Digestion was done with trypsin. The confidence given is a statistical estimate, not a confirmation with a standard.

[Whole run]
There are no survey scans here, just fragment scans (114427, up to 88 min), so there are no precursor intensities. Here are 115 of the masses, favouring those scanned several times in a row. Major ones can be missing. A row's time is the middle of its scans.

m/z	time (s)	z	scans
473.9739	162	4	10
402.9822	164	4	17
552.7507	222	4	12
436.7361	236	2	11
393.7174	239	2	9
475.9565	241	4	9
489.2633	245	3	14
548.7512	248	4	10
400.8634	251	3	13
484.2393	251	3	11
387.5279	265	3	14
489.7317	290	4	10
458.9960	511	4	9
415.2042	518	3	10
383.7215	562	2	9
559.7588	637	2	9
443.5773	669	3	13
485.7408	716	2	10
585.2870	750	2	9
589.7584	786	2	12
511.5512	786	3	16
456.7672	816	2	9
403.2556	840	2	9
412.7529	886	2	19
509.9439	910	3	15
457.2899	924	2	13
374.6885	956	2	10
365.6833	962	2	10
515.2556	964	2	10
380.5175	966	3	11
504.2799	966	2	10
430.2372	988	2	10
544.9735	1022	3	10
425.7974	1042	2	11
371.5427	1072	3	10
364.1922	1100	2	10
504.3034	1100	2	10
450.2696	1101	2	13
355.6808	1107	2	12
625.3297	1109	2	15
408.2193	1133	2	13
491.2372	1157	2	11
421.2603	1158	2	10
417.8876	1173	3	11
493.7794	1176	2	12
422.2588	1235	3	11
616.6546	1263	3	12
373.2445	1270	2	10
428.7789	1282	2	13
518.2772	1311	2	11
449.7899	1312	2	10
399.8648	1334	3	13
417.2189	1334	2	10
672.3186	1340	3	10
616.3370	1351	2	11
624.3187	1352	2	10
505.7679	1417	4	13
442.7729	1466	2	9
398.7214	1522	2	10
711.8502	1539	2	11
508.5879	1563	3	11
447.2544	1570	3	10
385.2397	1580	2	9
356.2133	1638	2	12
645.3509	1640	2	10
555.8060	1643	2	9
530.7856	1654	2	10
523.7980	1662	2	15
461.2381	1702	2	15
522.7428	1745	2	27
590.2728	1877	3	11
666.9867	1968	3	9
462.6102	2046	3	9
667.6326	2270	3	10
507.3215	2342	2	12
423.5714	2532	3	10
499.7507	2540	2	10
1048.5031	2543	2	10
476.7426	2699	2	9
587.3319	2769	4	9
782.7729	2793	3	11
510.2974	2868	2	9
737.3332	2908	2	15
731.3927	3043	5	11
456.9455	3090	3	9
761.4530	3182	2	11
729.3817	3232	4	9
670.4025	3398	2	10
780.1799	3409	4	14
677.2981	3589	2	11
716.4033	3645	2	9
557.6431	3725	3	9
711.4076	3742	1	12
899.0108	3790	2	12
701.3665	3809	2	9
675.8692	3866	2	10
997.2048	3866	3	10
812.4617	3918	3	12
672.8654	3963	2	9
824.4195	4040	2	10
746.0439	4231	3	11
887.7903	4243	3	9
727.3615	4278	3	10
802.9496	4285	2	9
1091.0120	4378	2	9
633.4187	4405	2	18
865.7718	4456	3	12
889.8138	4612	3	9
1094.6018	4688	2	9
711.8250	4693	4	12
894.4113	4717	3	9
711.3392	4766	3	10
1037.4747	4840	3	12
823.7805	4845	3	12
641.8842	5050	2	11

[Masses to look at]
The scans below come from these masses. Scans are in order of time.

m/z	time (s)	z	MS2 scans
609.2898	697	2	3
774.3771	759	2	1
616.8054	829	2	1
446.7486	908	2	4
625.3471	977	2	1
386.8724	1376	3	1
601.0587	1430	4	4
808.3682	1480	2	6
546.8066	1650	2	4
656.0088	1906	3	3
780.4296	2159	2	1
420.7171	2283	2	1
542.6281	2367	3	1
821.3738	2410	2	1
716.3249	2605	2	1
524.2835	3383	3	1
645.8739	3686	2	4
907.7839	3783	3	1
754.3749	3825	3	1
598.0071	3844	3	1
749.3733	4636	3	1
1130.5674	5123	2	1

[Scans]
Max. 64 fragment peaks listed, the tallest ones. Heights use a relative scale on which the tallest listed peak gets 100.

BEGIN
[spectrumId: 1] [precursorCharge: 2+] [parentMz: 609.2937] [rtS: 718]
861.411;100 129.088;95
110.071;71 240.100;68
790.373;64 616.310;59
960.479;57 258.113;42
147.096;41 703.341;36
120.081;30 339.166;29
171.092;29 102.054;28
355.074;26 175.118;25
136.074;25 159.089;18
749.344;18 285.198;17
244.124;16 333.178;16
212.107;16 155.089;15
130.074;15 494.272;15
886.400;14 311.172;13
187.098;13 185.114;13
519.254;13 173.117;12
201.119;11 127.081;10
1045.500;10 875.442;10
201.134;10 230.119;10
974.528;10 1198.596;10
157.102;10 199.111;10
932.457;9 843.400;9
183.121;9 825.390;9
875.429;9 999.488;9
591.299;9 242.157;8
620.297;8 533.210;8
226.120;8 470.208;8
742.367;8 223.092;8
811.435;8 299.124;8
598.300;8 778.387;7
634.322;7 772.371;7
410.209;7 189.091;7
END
ID: EQVASSPWGEK
Confidence in the match: 0.99
Explained peaks: y(8) at 861.411 | b(2)-H2O at 240.100 | y(7) at 790.373 | y(5) at 616.310 | y(9) at 960.479 | y(6) at 703.341 | b(3)-H2O at 339.166 | a(1) at 102.054 | imm W at 159.089 | y(3) at 333.178 | y(4) at 519.254 | y(8)-H2O at 843.400 | y(5)-H2O at 598.300

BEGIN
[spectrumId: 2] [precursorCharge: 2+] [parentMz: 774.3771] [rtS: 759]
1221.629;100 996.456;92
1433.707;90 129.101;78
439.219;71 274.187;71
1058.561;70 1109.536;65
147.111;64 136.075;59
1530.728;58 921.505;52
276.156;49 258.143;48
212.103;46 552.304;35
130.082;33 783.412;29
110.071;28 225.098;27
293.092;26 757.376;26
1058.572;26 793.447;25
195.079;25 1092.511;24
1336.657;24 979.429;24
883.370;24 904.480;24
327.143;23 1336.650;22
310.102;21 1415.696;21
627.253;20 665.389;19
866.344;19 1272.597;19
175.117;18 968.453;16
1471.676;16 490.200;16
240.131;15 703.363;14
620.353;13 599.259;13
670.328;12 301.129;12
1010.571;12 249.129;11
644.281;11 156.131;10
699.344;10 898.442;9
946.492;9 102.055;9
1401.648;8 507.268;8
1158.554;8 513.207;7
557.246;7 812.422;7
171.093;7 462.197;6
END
ID: NPDYHQQLLYEK
Confidence in the match: 0.99
Explained peaks: y(9) at 1221.629 | b(8) at 996.456 | y(11) at 1433.707 | y(3) at 439.219 | y(8) at 1058.561 | b(9) at 1109.536 | y(1) at 147.111 | imm Y at 136.075 | y(7) at 921.505 | y(2) at 276.156 | y(2)-H2O at 258.143 | b(2) at 212.103 | y(4) at 552.304 | imm H at 110.071 | y(6) at 793.447 | b(2)-NH3 at 195.079 | b(9)-NH3 at 1092.511 | b(8)-NH3 at 979.429 | b(7) at 883.370 | y(7)-NH3 at 904.480 | y(10) at 1336.650 | b(3)-NH3 at 310.102 | y(11)-H2O at 1415.696 | b(5) at 627.253 | y(5) at 665.389 | b(7)-NH3 at 866.344 | b(10) at 1272.597 | a(8) at 968.453 | b(4) at 490.200 | a(5) at 599.259 | internal-YH at 301.129 | imm E at 102.055 | b(11) at 1401.648 | internal-HQQL at 507.268 | internal-PDYH at 513.207 | internal-YHQQ at 557.246 | a(4) at 462.197

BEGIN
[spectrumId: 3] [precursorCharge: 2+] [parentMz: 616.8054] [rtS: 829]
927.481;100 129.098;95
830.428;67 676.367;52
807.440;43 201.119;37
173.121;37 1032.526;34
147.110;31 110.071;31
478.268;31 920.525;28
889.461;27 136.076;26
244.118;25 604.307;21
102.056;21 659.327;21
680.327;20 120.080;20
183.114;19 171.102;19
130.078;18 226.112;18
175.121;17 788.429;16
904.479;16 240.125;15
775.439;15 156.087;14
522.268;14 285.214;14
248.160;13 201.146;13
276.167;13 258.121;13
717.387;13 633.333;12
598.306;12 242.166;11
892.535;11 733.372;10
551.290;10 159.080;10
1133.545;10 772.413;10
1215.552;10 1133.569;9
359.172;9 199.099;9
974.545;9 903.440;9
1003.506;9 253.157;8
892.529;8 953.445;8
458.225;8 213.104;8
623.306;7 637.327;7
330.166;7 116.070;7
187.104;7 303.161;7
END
ID: VTEMIHGFGGGK
Confidence in the match: 0.90
Explained peaks: b(2) at 201.119 | imm H at 110.071 | imm E at 102.056 | y(7) at 659.327 | imm F at 120.080 | b(2)-H2O at 183.114 | y(6) at 522.268 | y(11) at 1133.545 | y(8) at 772.413 | y(9) at 903.440 | b(8)^2+ at 458.225 | b(3) at 330.166 | y(2)-NH3 at 187.104

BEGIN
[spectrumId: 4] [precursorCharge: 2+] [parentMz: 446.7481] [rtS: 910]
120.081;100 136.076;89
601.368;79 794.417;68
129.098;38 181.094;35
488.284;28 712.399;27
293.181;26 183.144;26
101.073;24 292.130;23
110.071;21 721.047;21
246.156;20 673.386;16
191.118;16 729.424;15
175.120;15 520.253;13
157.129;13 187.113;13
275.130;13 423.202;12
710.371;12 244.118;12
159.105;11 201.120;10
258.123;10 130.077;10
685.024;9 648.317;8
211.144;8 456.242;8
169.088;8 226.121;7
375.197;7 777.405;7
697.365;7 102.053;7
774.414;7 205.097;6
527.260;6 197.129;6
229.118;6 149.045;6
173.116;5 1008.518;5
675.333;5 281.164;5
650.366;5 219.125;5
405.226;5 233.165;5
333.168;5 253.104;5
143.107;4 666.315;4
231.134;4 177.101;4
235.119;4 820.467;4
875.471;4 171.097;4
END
ID: YQILEAR
Confidence in the match: 0.99
Explained peaks: imm Y at 136.076 | y(5) at 601.368 | y(4) at 488.284 | y(6)-NH3 at 712.399 | b(2) at 292.130 | y(2) at 246.156 | y(6) at 729.424 | y(1) at 175.120 | y(3) at 375.197

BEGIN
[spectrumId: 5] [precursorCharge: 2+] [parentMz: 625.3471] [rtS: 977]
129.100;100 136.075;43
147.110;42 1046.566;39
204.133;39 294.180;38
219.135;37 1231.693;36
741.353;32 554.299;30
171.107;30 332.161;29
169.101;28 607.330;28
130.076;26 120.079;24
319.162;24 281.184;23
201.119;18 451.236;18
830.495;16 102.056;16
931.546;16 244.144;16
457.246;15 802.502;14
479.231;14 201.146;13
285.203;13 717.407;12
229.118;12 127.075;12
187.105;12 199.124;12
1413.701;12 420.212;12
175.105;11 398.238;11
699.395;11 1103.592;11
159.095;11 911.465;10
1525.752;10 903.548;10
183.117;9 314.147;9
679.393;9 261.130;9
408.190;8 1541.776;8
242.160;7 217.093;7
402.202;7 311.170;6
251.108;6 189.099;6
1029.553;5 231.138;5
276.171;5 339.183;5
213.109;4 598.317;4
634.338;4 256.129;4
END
ID: RFVNVTLTN(+0.98)GK
Confidence in the match: 0.99
Explained peaks: y(1) at 147.110 | b(9) at 1046.566 | y(2) at 204.133 | imm F at 120.079 | y(3) at 319.162 | b(7) at 830.495 | b(8) at 931.546 | b(6) at 717.407 | y(2)-NH3 at 187.105 | y(4) at 420.212 | b(6)-H2O at 699.395 | b(10) at 1103.592 | a(8) at 903.548 | y(4)-H2O at 402.202 | b(9)-NH3 at 1029.553 | y(6) at 634.338

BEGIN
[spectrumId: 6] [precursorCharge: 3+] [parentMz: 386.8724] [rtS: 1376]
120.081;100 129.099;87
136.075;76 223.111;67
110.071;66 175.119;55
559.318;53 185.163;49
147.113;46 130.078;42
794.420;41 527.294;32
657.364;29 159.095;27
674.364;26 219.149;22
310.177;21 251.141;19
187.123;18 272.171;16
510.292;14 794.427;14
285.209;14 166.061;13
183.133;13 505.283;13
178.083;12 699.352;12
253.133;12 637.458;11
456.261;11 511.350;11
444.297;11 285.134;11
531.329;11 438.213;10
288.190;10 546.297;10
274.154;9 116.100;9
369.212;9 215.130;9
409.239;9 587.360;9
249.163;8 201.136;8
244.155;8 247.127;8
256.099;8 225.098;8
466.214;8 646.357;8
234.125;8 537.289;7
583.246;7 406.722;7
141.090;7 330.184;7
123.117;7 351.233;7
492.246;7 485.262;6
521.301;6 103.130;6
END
ID: SYIHFTVYK with an M+1 precursor
Confidence in the match: 0.99
Explained peaks: imm F at 120.081 | imm Y at 136.075 | a(2) at 223.111 | imm H at 110.071 | y(1) at 147.113 | y(6) at 794.420 | y(5) at 657.364 | y(2) at 310.177 | y(4) at 510.292 | y(3) at 409.239

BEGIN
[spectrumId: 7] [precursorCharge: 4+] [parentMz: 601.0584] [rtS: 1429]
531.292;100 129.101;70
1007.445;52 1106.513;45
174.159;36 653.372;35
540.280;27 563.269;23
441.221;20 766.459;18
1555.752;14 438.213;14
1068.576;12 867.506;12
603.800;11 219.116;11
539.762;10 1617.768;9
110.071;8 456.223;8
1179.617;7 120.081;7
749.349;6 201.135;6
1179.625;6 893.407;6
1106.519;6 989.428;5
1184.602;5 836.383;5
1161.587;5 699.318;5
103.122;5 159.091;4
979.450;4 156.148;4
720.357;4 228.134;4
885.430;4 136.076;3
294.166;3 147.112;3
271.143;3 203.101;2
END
ID: HRGPDWSGNVVQNSTILVHER
Confidence in the match: 0.99
Explained peaks: b(9) at 1007.445 | b(10) at 1106.513 | y(5) at 653.372 | b(5) at 563.269 | y(3) at 441.221 | y(6) at 766.459 | y(9) at 1068.576 | y(7) at 867.506 | b(15)-H2O at 1617.768 | imm H at 110.071 | y(10)-NH3 at 1179.617 | b(6) at 749.349 | b(8) at 893.407 | b(9)-H2O at 989.428 | b(7) at 836.383 | imm W at 159.091 | a(9) at 979.450 | internal-VQ at 228.134 | b(2) at 294.166 | internal-GNV at 271.143

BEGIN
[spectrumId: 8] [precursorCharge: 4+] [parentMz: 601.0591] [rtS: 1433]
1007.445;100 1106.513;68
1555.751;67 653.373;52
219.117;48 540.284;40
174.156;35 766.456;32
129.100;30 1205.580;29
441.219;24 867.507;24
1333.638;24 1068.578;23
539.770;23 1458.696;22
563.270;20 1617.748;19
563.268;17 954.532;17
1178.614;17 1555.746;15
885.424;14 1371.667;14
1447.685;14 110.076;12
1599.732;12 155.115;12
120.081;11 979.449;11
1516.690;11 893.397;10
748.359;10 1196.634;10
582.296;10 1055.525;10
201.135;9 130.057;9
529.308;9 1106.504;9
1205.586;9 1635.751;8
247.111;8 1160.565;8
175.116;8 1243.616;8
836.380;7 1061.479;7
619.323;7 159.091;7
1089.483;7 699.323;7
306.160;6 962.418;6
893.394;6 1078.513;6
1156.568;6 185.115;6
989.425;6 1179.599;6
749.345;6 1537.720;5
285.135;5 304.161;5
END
Same precursor as scan 7 and at about the same time. The peaks in common include that scan's b(8), b(9), b(10), y(3), y(5), y(6), y(7) and y(9).
ID: HRGPDWSGNVVQNSTILVHER
Confidence in the match: 0.99
Explained peaks: b(9) at 1007.445 | b(10) at 1106.513 | y(5) at 653.373 | y(4) at 540.284 | y(6) at 766.456 | b(11) at 1205.580 | y(3) at 441.219 | y(7) at 867.507 | b(12) at 1333.638 | y(9) at 1068.578 | b(15)-H2O at 1617.748 | b(5) at 563.268 | y(8) at 954.532 | y(10)-H2O at 1178.614 | b(13) at 1447.685 | a(9) at 979.449 | b(14)-H2O at 1516.690 | b(8) at 893.397 | y(10) at 1196.634 | b(15) at 1635.751 | y(1) at 175.116 | b(7) at 836.380 | imm W at 159.091 | b(10)-NH3 at 1089.483 | a(10) at 1078.513 | b(9)-H2O at 989.425 | y(10)-NH3 at 1179.599 | b(6) at 749.345 | y(2) at 304.161

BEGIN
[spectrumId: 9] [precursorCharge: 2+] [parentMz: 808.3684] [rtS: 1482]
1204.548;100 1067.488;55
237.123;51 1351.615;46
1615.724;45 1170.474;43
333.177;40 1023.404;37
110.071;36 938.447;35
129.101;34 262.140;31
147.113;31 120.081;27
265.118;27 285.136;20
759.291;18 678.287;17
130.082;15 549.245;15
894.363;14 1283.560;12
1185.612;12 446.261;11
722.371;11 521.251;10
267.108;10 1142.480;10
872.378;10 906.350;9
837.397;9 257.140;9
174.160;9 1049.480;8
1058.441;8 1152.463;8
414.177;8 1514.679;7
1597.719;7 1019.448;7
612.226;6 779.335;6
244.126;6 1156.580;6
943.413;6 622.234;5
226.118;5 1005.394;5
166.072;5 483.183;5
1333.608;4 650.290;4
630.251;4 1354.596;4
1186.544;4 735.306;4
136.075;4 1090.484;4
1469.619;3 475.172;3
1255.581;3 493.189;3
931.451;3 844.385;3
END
ID: TYFHETDEFIADK
Confidence in the match: 0.99
Explained peaks: y(10) at 1204.548 | y(9) at 1067.488 | a(2) at 237.123 | y(11) at 1351.615 | p at 1615.724 | b(9) at 1170.474 | y(3) at 333.177 | b(8) at 1023.404 | imm H at 110.071 | y(8) at 938.447 | y(1)-H2O at 129.101 | y(2) at 262.140 | y(1) at 147.113 | imm F at 120.081 | b(2) at 265.118 | internal-FH at 285.136 | b(5) at 678.287 | b(4) at 549.245 | b(7) at 894.363 | b(10) at 1283.560 | y(4) at 446.261 | y(6) at 722.371 | a(4) at 521.251 | internal-HE at 267.108 | a(9) at 1142.480 | y(7) at 837.397 | internal-FH-CO at 257.140 | y(9)-H2O at 1049.480 | b(9)-H2O at 1152.463 | internal-FHE at 414.177 | y(12) at 1514.679 | b(6) at 779.335 | y(2)-H2O at 244.126 | b(8)-H2O at 1005.394 | internal-HETD at 483.183 | y(11)-H2O at 1333.608 | a(5) at 650.290 | b(11) at 1354.596 | y(10)-H2O at 1186.544 | imm Y at 136.075 | b(12) at 1469.619 | internal-TDEF at 493.189

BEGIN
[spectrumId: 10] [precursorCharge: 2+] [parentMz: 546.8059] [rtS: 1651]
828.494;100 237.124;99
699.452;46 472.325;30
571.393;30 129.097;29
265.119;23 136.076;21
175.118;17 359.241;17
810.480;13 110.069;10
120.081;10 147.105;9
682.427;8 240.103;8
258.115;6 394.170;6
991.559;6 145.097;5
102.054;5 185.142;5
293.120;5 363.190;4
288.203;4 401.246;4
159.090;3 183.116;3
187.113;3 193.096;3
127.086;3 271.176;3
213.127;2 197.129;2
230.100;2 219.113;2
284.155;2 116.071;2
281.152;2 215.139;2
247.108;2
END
ID: TYEQVIALR
Confidence in the match: 0.99
Explained peaks: y(7) at 828.494 | a(2) at 237.124 | y(6) at 699.452 | y(4) at 472.325 | y(5) at 571.393 | b(2) at 265.119 | imm Y at 136.076 | y(1) at 175.118 | y(3) at 359.241 | y(7)-H2O at 810.480 | y(6)-NH3 at 682.427 | y(8) at 991.559 | imm E at 102.054 | y(2) at 288.203 | y(2)-NH3 at 271.176 | b(2)-H2O at 247.108

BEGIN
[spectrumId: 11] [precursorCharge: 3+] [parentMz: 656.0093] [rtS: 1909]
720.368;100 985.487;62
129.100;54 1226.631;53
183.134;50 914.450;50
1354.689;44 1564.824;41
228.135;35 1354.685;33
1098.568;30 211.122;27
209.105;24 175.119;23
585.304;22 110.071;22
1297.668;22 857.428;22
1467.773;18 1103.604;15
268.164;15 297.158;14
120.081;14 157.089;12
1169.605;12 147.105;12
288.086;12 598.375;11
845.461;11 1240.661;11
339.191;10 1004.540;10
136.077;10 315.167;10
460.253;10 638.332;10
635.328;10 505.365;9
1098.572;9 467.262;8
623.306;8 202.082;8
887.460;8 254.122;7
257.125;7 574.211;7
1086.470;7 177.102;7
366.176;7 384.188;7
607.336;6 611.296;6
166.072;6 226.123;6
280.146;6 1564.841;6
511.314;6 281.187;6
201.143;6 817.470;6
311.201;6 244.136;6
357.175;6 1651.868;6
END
ID: LNSSPLGAGALAGHPYGIDR
Confidence in the match: 0.99
Explained peaks: y(6) at 720.368 | y(9) at 985.487 | y(12) at 1226.631 | y(8) at 914.450 | y(16) at 1564.824 | b(2) at 228.135 | y(14) at 1354.685 | y(10) at 1098.568 | y(1) at 175.119 | y(11)^2+ at 585.304 | imm H at 110.071 | y(13) at 1297.668 | y(7) at 857.428 | y(15) at 1467.773 | internal-PLG at 268.164 | b(3)-H2O at 297.158 | y(11) at 1169.605 | imm Y at 136.077 | b(3) at 315.167 | y(4) at 460.253 | internal-PLGAGA at 467.262 | internal-NS at 202.082 | b(19)-H2O^2+ at 887.460 | internal-GAGA at 257.125 | b(4)-H2O at 384.188 | y(17) at 1651.868

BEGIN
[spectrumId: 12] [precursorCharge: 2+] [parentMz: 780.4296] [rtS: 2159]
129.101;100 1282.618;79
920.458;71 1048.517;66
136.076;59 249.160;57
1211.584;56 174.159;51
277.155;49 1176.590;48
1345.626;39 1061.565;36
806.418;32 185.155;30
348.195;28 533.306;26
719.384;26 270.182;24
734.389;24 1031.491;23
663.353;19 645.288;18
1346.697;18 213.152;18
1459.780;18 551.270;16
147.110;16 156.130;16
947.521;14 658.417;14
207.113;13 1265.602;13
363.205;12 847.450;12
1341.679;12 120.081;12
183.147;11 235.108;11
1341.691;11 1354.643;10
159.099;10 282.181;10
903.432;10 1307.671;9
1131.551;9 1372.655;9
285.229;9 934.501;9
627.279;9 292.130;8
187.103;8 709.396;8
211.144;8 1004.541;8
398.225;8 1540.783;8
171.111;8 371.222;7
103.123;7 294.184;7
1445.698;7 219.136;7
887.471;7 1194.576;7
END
ID: VLGIDGGPGKEELFK with an M+1 precursor
Confidence in the match: 0.99
Explained peaks: y(1)-H2O at 129.101 | y(2)-NH3 at 277.155 | y(11) at 1176.590 | y(10) at 1061.565 | b(3) at 270.182 | y(13) at 1346.697 | y(14) at 1459.780 | y(8) at 947.521 | imm F at 120.081 | y(9) at 1004.541 | y(2) at 294.184

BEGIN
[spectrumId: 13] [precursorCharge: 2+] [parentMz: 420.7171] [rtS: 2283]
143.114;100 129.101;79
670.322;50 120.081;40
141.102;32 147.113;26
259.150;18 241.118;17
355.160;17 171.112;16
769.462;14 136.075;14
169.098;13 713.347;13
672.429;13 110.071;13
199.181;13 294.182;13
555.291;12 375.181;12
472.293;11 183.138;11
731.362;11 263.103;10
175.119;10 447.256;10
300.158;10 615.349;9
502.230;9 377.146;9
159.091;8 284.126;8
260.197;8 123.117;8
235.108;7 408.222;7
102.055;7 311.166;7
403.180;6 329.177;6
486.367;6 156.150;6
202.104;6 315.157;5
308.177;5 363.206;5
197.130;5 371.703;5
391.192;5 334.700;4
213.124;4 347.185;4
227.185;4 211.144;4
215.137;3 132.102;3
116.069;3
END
ID: GLDFNFK
Confidence in the match: 0.99
Explained peaks: y(1)-H2O at 129.101 | y(5) at 670.322 | imm F at 120.081 | y(1) at 147.113 | b(2) at 171.112 | y(2) at 294.182 | y(4) at 555.291 | internal-DFN at 377.146 | y(3) at 408.222 | y(3)-NH3 at 391.192

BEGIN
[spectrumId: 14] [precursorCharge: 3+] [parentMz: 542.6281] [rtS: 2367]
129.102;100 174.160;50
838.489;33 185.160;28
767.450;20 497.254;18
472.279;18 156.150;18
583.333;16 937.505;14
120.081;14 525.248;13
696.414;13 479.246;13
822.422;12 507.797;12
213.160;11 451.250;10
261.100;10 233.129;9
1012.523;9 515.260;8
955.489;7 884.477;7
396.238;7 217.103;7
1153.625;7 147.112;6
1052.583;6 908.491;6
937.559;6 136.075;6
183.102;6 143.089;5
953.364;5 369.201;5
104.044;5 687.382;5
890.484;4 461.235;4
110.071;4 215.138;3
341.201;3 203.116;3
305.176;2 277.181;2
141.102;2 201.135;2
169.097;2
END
ID: LVMETDVAAITLHGR
Confidence in the match: 0.99
Explained peaks: y(8) at 838.489 | y(7) at 767.450 | y(5) at 583.333 | y(6) at 696.414 | b(2) at 213.160 | y(4)-NH3^2+ at 233.129 | y(11) at 1153.625 | y(10) at 1052.583 | y(9) at 937.559 | y(3) at 369.201 | imm H at 110.071

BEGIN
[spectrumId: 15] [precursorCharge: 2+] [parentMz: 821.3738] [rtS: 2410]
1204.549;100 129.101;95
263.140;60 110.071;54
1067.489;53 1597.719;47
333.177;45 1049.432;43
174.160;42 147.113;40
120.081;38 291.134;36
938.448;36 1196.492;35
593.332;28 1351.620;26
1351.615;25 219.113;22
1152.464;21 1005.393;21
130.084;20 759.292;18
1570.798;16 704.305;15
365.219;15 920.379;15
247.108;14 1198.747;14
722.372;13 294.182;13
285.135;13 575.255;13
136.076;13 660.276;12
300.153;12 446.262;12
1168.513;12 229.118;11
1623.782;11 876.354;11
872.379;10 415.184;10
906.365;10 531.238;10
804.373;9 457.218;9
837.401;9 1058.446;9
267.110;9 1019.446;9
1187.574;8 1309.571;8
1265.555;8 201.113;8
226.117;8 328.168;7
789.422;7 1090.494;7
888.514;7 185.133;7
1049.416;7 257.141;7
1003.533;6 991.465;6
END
Compared with scan 9, this peptide measures about 26.01 Da heavier. The peaks in common include scan 9's y(3), y(4), y(6), y(7), y(8), y(9), y(10) and y(11). Shifted by that mass: that scan's b(2) to 291.134, b(5) to 704.305, b(7) to 920.379, b(8) to 1049.416, b(9) to 1196.492.
ID: (+26.02)-TYFHETDEFIADK
Confidence in the match: 0.70
Explained peaks: y(10) at 1204.549 | y(1)-H2O at 129.101 | a(2) at 263.140 | imm H at 110.071 | y(9) at 1067.489 | y(3) at 333.177 | y(1) at 147.113 | imm F at 120.081 | b(2) at 291.134 | y(8) at 938.448 | b(9) at 1196.492 | y(5) at 593.332 | y(11) at 1351.615 | y(1)-NH3 at 130.084 | b(5) at 704.305 | b(7) at 920.379 | y(6) at 722.372 | internal-FH at 285.135 | imm Y at 136.076 | internal-IAD at 300.153 | y(4) at 446.262 | y(7) at 837.401 | internal-HE at 267.110 | b(10) at 1309.571 | b(8) at 1049.416 | internal-FH-CO at 257.141

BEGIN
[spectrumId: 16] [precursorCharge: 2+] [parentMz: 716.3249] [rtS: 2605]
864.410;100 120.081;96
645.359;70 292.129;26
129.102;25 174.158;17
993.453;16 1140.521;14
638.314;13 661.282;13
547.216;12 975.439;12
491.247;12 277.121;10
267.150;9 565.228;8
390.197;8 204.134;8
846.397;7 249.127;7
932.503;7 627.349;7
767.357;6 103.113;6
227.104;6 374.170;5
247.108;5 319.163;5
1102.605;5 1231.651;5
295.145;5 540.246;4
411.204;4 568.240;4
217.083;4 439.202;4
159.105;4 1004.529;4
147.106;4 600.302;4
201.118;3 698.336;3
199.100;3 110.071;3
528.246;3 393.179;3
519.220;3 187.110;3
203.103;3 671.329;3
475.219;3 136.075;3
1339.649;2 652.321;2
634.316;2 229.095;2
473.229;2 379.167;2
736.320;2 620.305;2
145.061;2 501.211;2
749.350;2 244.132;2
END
ID: SGFFEPEFTADGK
Confidence in the match: 0.99
Explained peaks: y(8) at 864.410 | imm F at 120.081 | b(3) at 292.129 | y(1)-H2O at 129.102 | y(9) at 993.453 | y(10) at 1140.521 | y(6) at 638.314 | internal-PEFTAD at 661.282 | y(9)-H2O at 975.439 | y(5) at 491.247 | internal-FE at 277.121 | internal-FF-CO at 267.150 | y(4) at 390.197 | y(2) at 204.134 | y(8)-H2O at 846.397 | y(7) at 767.357 | internal-EP at 227.104 | internal-FEP at 374.170 | y(3) at 319.163 | internal-FF at 295.145 | a(5) at 540.246 | a(4) at 411.204 | b(5) at 568.240 | b(4) at 439.202 | y(2)-NH3 at 187.110 | internal-PEFT at 475.219 | y(6)-H2O at 620.305 | b(2) at 145.061 | y(7)-H2O at 749.350

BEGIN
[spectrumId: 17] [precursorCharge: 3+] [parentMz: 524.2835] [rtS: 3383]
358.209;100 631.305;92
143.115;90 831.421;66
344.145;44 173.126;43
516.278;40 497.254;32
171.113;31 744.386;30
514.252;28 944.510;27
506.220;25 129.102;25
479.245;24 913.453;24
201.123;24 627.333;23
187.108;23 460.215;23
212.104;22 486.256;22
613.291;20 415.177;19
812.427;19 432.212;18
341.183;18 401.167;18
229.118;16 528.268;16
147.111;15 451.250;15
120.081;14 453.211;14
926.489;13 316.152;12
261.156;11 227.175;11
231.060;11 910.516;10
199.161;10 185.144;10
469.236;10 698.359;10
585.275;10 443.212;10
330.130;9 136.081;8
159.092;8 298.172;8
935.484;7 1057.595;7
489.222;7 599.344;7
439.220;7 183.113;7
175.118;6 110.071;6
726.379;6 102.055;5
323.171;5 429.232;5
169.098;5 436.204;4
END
ID: AVDDLLLSLDGTPNK
Confidence in the match: 0.99
Explained peaks: y(3) at 358.209 | y(6) at 631.305 | a(2) at 143.115 | y(8) at 831.421 | internal-DDL at 344.145 | y(5) at 516.278 | b(2) at 171.113 | y(7) at 744.386 | b(5) at 514.252 | y(9) at 944.510 | y(1)-H2O at 129.102 | internal-LS at 201.123 | b(6) at 627.333 | internal-PN at 212.104 | a(5) at 486.256 | y(6)-H2O at 613.291 | y(3)-NH3 at 341.183 | b(4) at 401.167 | internal-DL at 229.118 | y(1) at 147.111 | y(9)-H2O at 926.489 | y(6)^2+ at 316.152 | y(2) at 261.156 | internal-LL at 227.175 | internal-DD at 231.060 | internal-VDDL at 443.212 | internal-VDD at 330.130 | y(10) at 1057.595 | a(6) at 599.344 | internal-LS-H2O at 183.113 | y(7)-H2O at 726.379 | internal-LSLD at 429.232

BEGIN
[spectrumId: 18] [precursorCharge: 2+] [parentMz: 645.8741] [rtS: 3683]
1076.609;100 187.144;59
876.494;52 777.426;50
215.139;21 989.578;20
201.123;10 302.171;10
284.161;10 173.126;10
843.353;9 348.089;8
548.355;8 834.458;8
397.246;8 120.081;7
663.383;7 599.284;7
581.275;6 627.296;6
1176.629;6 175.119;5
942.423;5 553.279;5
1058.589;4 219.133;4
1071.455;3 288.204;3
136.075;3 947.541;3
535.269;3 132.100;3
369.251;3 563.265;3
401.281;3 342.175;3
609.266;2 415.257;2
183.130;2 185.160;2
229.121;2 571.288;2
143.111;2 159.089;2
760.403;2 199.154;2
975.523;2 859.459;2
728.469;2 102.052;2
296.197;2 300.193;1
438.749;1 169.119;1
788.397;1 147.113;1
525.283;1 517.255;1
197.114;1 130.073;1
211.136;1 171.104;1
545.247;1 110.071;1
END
ID: TLSLVNDFIIR
Confidence in the match: 0.99
Explained peaks: y(9) at 1076.609 | a(2) at 187.144 | y(7) at 876.494 | y(6) at 777.426 | b(2) at 215.139 | y(8) at 989.578 | internal-LS at 201.123 | b(3) at 302.171 | b(3)-H2O at 284.161 | internal-LS-CO at 173.126 | y(4) at 548.355 | b(4)-H2O at 397.246 | imm F at 120.081 | y(5) at 663.383 | y(1) at 175.119 | y(2) at 288.204 | b(4) at 415.257 | y(6)-NH3 at 760.403 | internal-SLV at 300.193 | y(7)^2+ at 438.749

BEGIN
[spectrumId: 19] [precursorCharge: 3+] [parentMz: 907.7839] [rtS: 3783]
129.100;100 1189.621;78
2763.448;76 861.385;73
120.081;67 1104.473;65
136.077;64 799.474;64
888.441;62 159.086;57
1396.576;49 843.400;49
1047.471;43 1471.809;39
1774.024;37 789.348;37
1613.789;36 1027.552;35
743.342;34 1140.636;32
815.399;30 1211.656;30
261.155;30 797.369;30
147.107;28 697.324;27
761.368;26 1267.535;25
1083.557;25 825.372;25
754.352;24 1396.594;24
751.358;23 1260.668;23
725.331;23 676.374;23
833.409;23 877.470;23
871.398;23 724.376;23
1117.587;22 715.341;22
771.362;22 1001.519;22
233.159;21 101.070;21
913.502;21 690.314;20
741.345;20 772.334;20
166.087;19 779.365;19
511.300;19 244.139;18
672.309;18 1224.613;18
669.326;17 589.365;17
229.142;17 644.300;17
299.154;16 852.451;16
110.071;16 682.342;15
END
ID: DREESPFWGYEIALNNPQNSILK with an M+1 precursor
Confidence in the match: 0.90
Explained peaks: b(7) at 861.385 | imm F at 120.081 | b(9) at 1104.473 | imm Y at 136.077 | y(7) at 799.474 | b(11) at 1396.576 | b(8) at 1047.471 | y(9) at 1027.552 | y(10) at 1140.636 | y(11) at 1211.656 | b(10) at 1267.535 | imm Q at 101.070 | y(8) at 913.502 | a(2) at 244.139

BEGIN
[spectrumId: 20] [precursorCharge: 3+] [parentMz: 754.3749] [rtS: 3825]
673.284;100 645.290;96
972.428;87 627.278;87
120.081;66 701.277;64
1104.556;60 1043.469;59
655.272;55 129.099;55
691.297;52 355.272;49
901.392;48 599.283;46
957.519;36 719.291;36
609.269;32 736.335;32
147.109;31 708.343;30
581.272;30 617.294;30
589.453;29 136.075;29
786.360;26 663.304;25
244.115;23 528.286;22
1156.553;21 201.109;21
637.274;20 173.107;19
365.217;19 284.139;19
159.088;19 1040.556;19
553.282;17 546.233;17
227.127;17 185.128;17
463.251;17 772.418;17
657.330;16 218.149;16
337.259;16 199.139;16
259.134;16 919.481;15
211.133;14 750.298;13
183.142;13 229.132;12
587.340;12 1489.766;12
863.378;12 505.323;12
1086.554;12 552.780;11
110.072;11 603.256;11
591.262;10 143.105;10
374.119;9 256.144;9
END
ID: KLLPWFDGM(+15.99)LAADEEYFAK with an M+1 precursor
Confidence in the match: 0.98
Explained peaks: y(8) at 972.428 | imm F at 120.081 | b(9) at 1104.556 | y(9) at 1043.469 | b(3) at 355.272 | y(7) at 901.392 | b(8) at 957.519 | imm Y at 136.075 | y(6) at 786.360 | y(4) at 528.286 | y(10) at 1156.553 | y(3) at 365.217 | b(9)-CH4SO at 1040.556 | b(9)^2+ isotope at 553.282 | internal-PWFD at 546.233 | y(5) at 657.330 | y(2) at 218.149 | b(3)-H2O at 337.259 | b(9)-H2O at 1086.554 | b(9)^2+ at 552.780 | internal-PWFDG at 603.256 | internal-DEE at 374.119

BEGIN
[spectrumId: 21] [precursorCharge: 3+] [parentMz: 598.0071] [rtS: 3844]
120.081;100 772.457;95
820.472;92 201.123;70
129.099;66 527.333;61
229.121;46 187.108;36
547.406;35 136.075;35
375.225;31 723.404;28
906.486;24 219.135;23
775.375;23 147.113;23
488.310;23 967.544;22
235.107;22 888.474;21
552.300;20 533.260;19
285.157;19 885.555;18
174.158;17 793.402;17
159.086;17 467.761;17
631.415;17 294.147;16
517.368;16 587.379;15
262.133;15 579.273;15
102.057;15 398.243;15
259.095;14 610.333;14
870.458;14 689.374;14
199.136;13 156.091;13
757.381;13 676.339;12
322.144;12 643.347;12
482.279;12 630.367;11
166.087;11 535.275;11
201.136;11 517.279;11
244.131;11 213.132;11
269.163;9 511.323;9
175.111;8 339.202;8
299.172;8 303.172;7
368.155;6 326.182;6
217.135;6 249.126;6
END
ID: EFKPFGSLIGQVILDK with an M+1 precursor
Confidence in the match: 0.90
Explained peaks: imm F at 120.081 | y(7) at 772.457 | y(3) at 375.225 | b(8) at 906.486 | b(7)-H2O at 775.375 | y(1) at 147.113 | y(4) at 488.310 | b(8)-H2O at 888.474 | internal-GQV at 285.157 | y(8) at 885.555 | b(7) at 793.402 | y(5) at 587.379 | a(1) at 102.057 | internal-IGQV at 398.243 | b(12)-H2O^2+ at 643.347 | y(2)-H2O at 244.131 | internal-IGQ at 299.172 | a(2) at 249.126

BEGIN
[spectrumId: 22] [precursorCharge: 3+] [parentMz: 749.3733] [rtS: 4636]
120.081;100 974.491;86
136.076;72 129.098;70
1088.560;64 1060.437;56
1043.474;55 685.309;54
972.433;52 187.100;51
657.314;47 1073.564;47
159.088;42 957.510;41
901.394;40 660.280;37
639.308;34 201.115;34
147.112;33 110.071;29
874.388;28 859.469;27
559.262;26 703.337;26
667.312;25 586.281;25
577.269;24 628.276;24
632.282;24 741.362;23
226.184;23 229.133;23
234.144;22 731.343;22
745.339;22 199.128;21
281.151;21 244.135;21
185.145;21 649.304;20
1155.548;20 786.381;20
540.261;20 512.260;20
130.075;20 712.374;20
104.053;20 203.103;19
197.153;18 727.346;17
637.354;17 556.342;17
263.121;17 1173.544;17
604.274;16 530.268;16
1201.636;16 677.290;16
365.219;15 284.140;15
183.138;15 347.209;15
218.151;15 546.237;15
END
ID: KLLPWFDGMLAADEEYFAK with an M+2 precursor
Confidence in the match: 0.99
Explained peaks: imm F at 120.081 | imm Y at 136.076 | b(9) at 1088.560 | y(9) at 1043.474 | y(8) at 972.433 | y(5) at 657.314 | b(8) at 957.510 | y(7) at 901.394 | y(5)-H2O at 639.308 | y(1) at 147.112 | y(6) at 786.381 | imm M at 104.053 | b(10) at 1201.636 | y(3) at 365.219 | y(3)-H2O at 347.209 | y(2) at 218.151 | internal-PWFD at 546.237

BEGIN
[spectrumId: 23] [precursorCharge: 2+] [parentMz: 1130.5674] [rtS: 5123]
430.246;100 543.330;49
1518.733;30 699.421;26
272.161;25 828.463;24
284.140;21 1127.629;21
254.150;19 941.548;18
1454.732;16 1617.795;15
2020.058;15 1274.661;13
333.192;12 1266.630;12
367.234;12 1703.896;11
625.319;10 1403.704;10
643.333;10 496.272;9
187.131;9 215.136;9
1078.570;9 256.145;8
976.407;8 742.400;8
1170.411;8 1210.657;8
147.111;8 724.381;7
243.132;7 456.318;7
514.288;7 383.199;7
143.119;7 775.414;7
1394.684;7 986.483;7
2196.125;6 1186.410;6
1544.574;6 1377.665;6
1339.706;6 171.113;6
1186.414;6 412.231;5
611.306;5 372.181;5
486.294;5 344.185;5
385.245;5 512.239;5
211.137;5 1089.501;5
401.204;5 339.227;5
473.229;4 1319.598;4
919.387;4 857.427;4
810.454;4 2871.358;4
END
ID: GLTLEEVDEM(+15.99)WLEGVLPWK
Confidence in the match: 0.99
Explained peaks: y(3) at 430.246 | y(4) at 543.330 | y(12) at 1518.733 | y(6) at 699.421 | b(3) at 272.161 | y(7) at 828.463 | internal-PW at 284.140 | y(9) at 1127.629 | b(3)-H2O at 254.150 | y(8) at 941.548 | y(12)-CH4SO at 1454.732 | y(13) at 1617.795 | y(10) at 1274.661 | y(2) at 333.192 | b(4)-H2O at 367.234 | b(6)-H2O at 625.319 | y(11) at 1403.704 | b(6) at 643.333 | b(5)-H2O at 496.272 | internal-PW-CO at 256.145 | b(7) at 742.400 | y(10)-CH4SO at 1210.657 | y(1) at 147.111 | internal-LE at 243.132 | b(5) at 514.288 | a(2) at 143.119 | y(11)-CH4SO at 1339.706 | b(2) at 171.113 | a(5) at 486.294 | internal-TLE at 344.185 | b(4) at 385.245 | internal-TLEE at 473.229 | b(8) at 857.427 | y(7)-H2O at 810.454

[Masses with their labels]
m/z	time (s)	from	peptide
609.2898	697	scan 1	EQVASSPWGEK
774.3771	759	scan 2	NPDYHQQLLYEK
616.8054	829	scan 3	VTEMIHGFGGGK
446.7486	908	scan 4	YQILEAR
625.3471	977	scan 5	RFVNVTLTN(+0.98)GK
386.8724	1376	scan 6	SYIHFTVYK with an M+1 precursor
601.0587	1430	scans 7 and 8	HRGPDWSGNVVQNSTILVHER
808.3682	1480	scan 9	TYFHETDEFIADK
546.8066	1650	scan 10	TYEQVIALR
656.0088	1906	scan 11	LNSSPLGAGALAGHPYGIDR
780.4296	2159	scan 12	VLGIDGGPGKEELFK with an M+1 precursor
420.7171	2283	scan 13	GLDFNFK
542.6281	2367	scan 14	LVMETDVAAITLHGR
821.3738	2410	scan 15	(+26.02)-TYFHETDEFIADK (uncertain)
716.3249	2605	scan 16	SGFFEPEFTADGK
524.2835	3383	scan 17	AVDDLLLSLDGTPNK
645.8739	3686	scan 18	TLSLVNDFIIR
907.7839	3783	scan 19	DREESPFWGYEIALNNPQNSILK with an M+1 precursor
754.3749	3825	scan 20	KLLPWFDGM(+15.99)LAADEEYFAK with an M+1 precursor
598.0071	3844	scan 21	EFKPFGSLIGQVILDK with an M+1 precursor
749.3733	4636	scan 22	KLLPWFDGMLAADEEYFAK with an M+2 precursor
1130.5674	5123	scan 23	GLTLEEVDEM(+15.99)WLEGVLPWK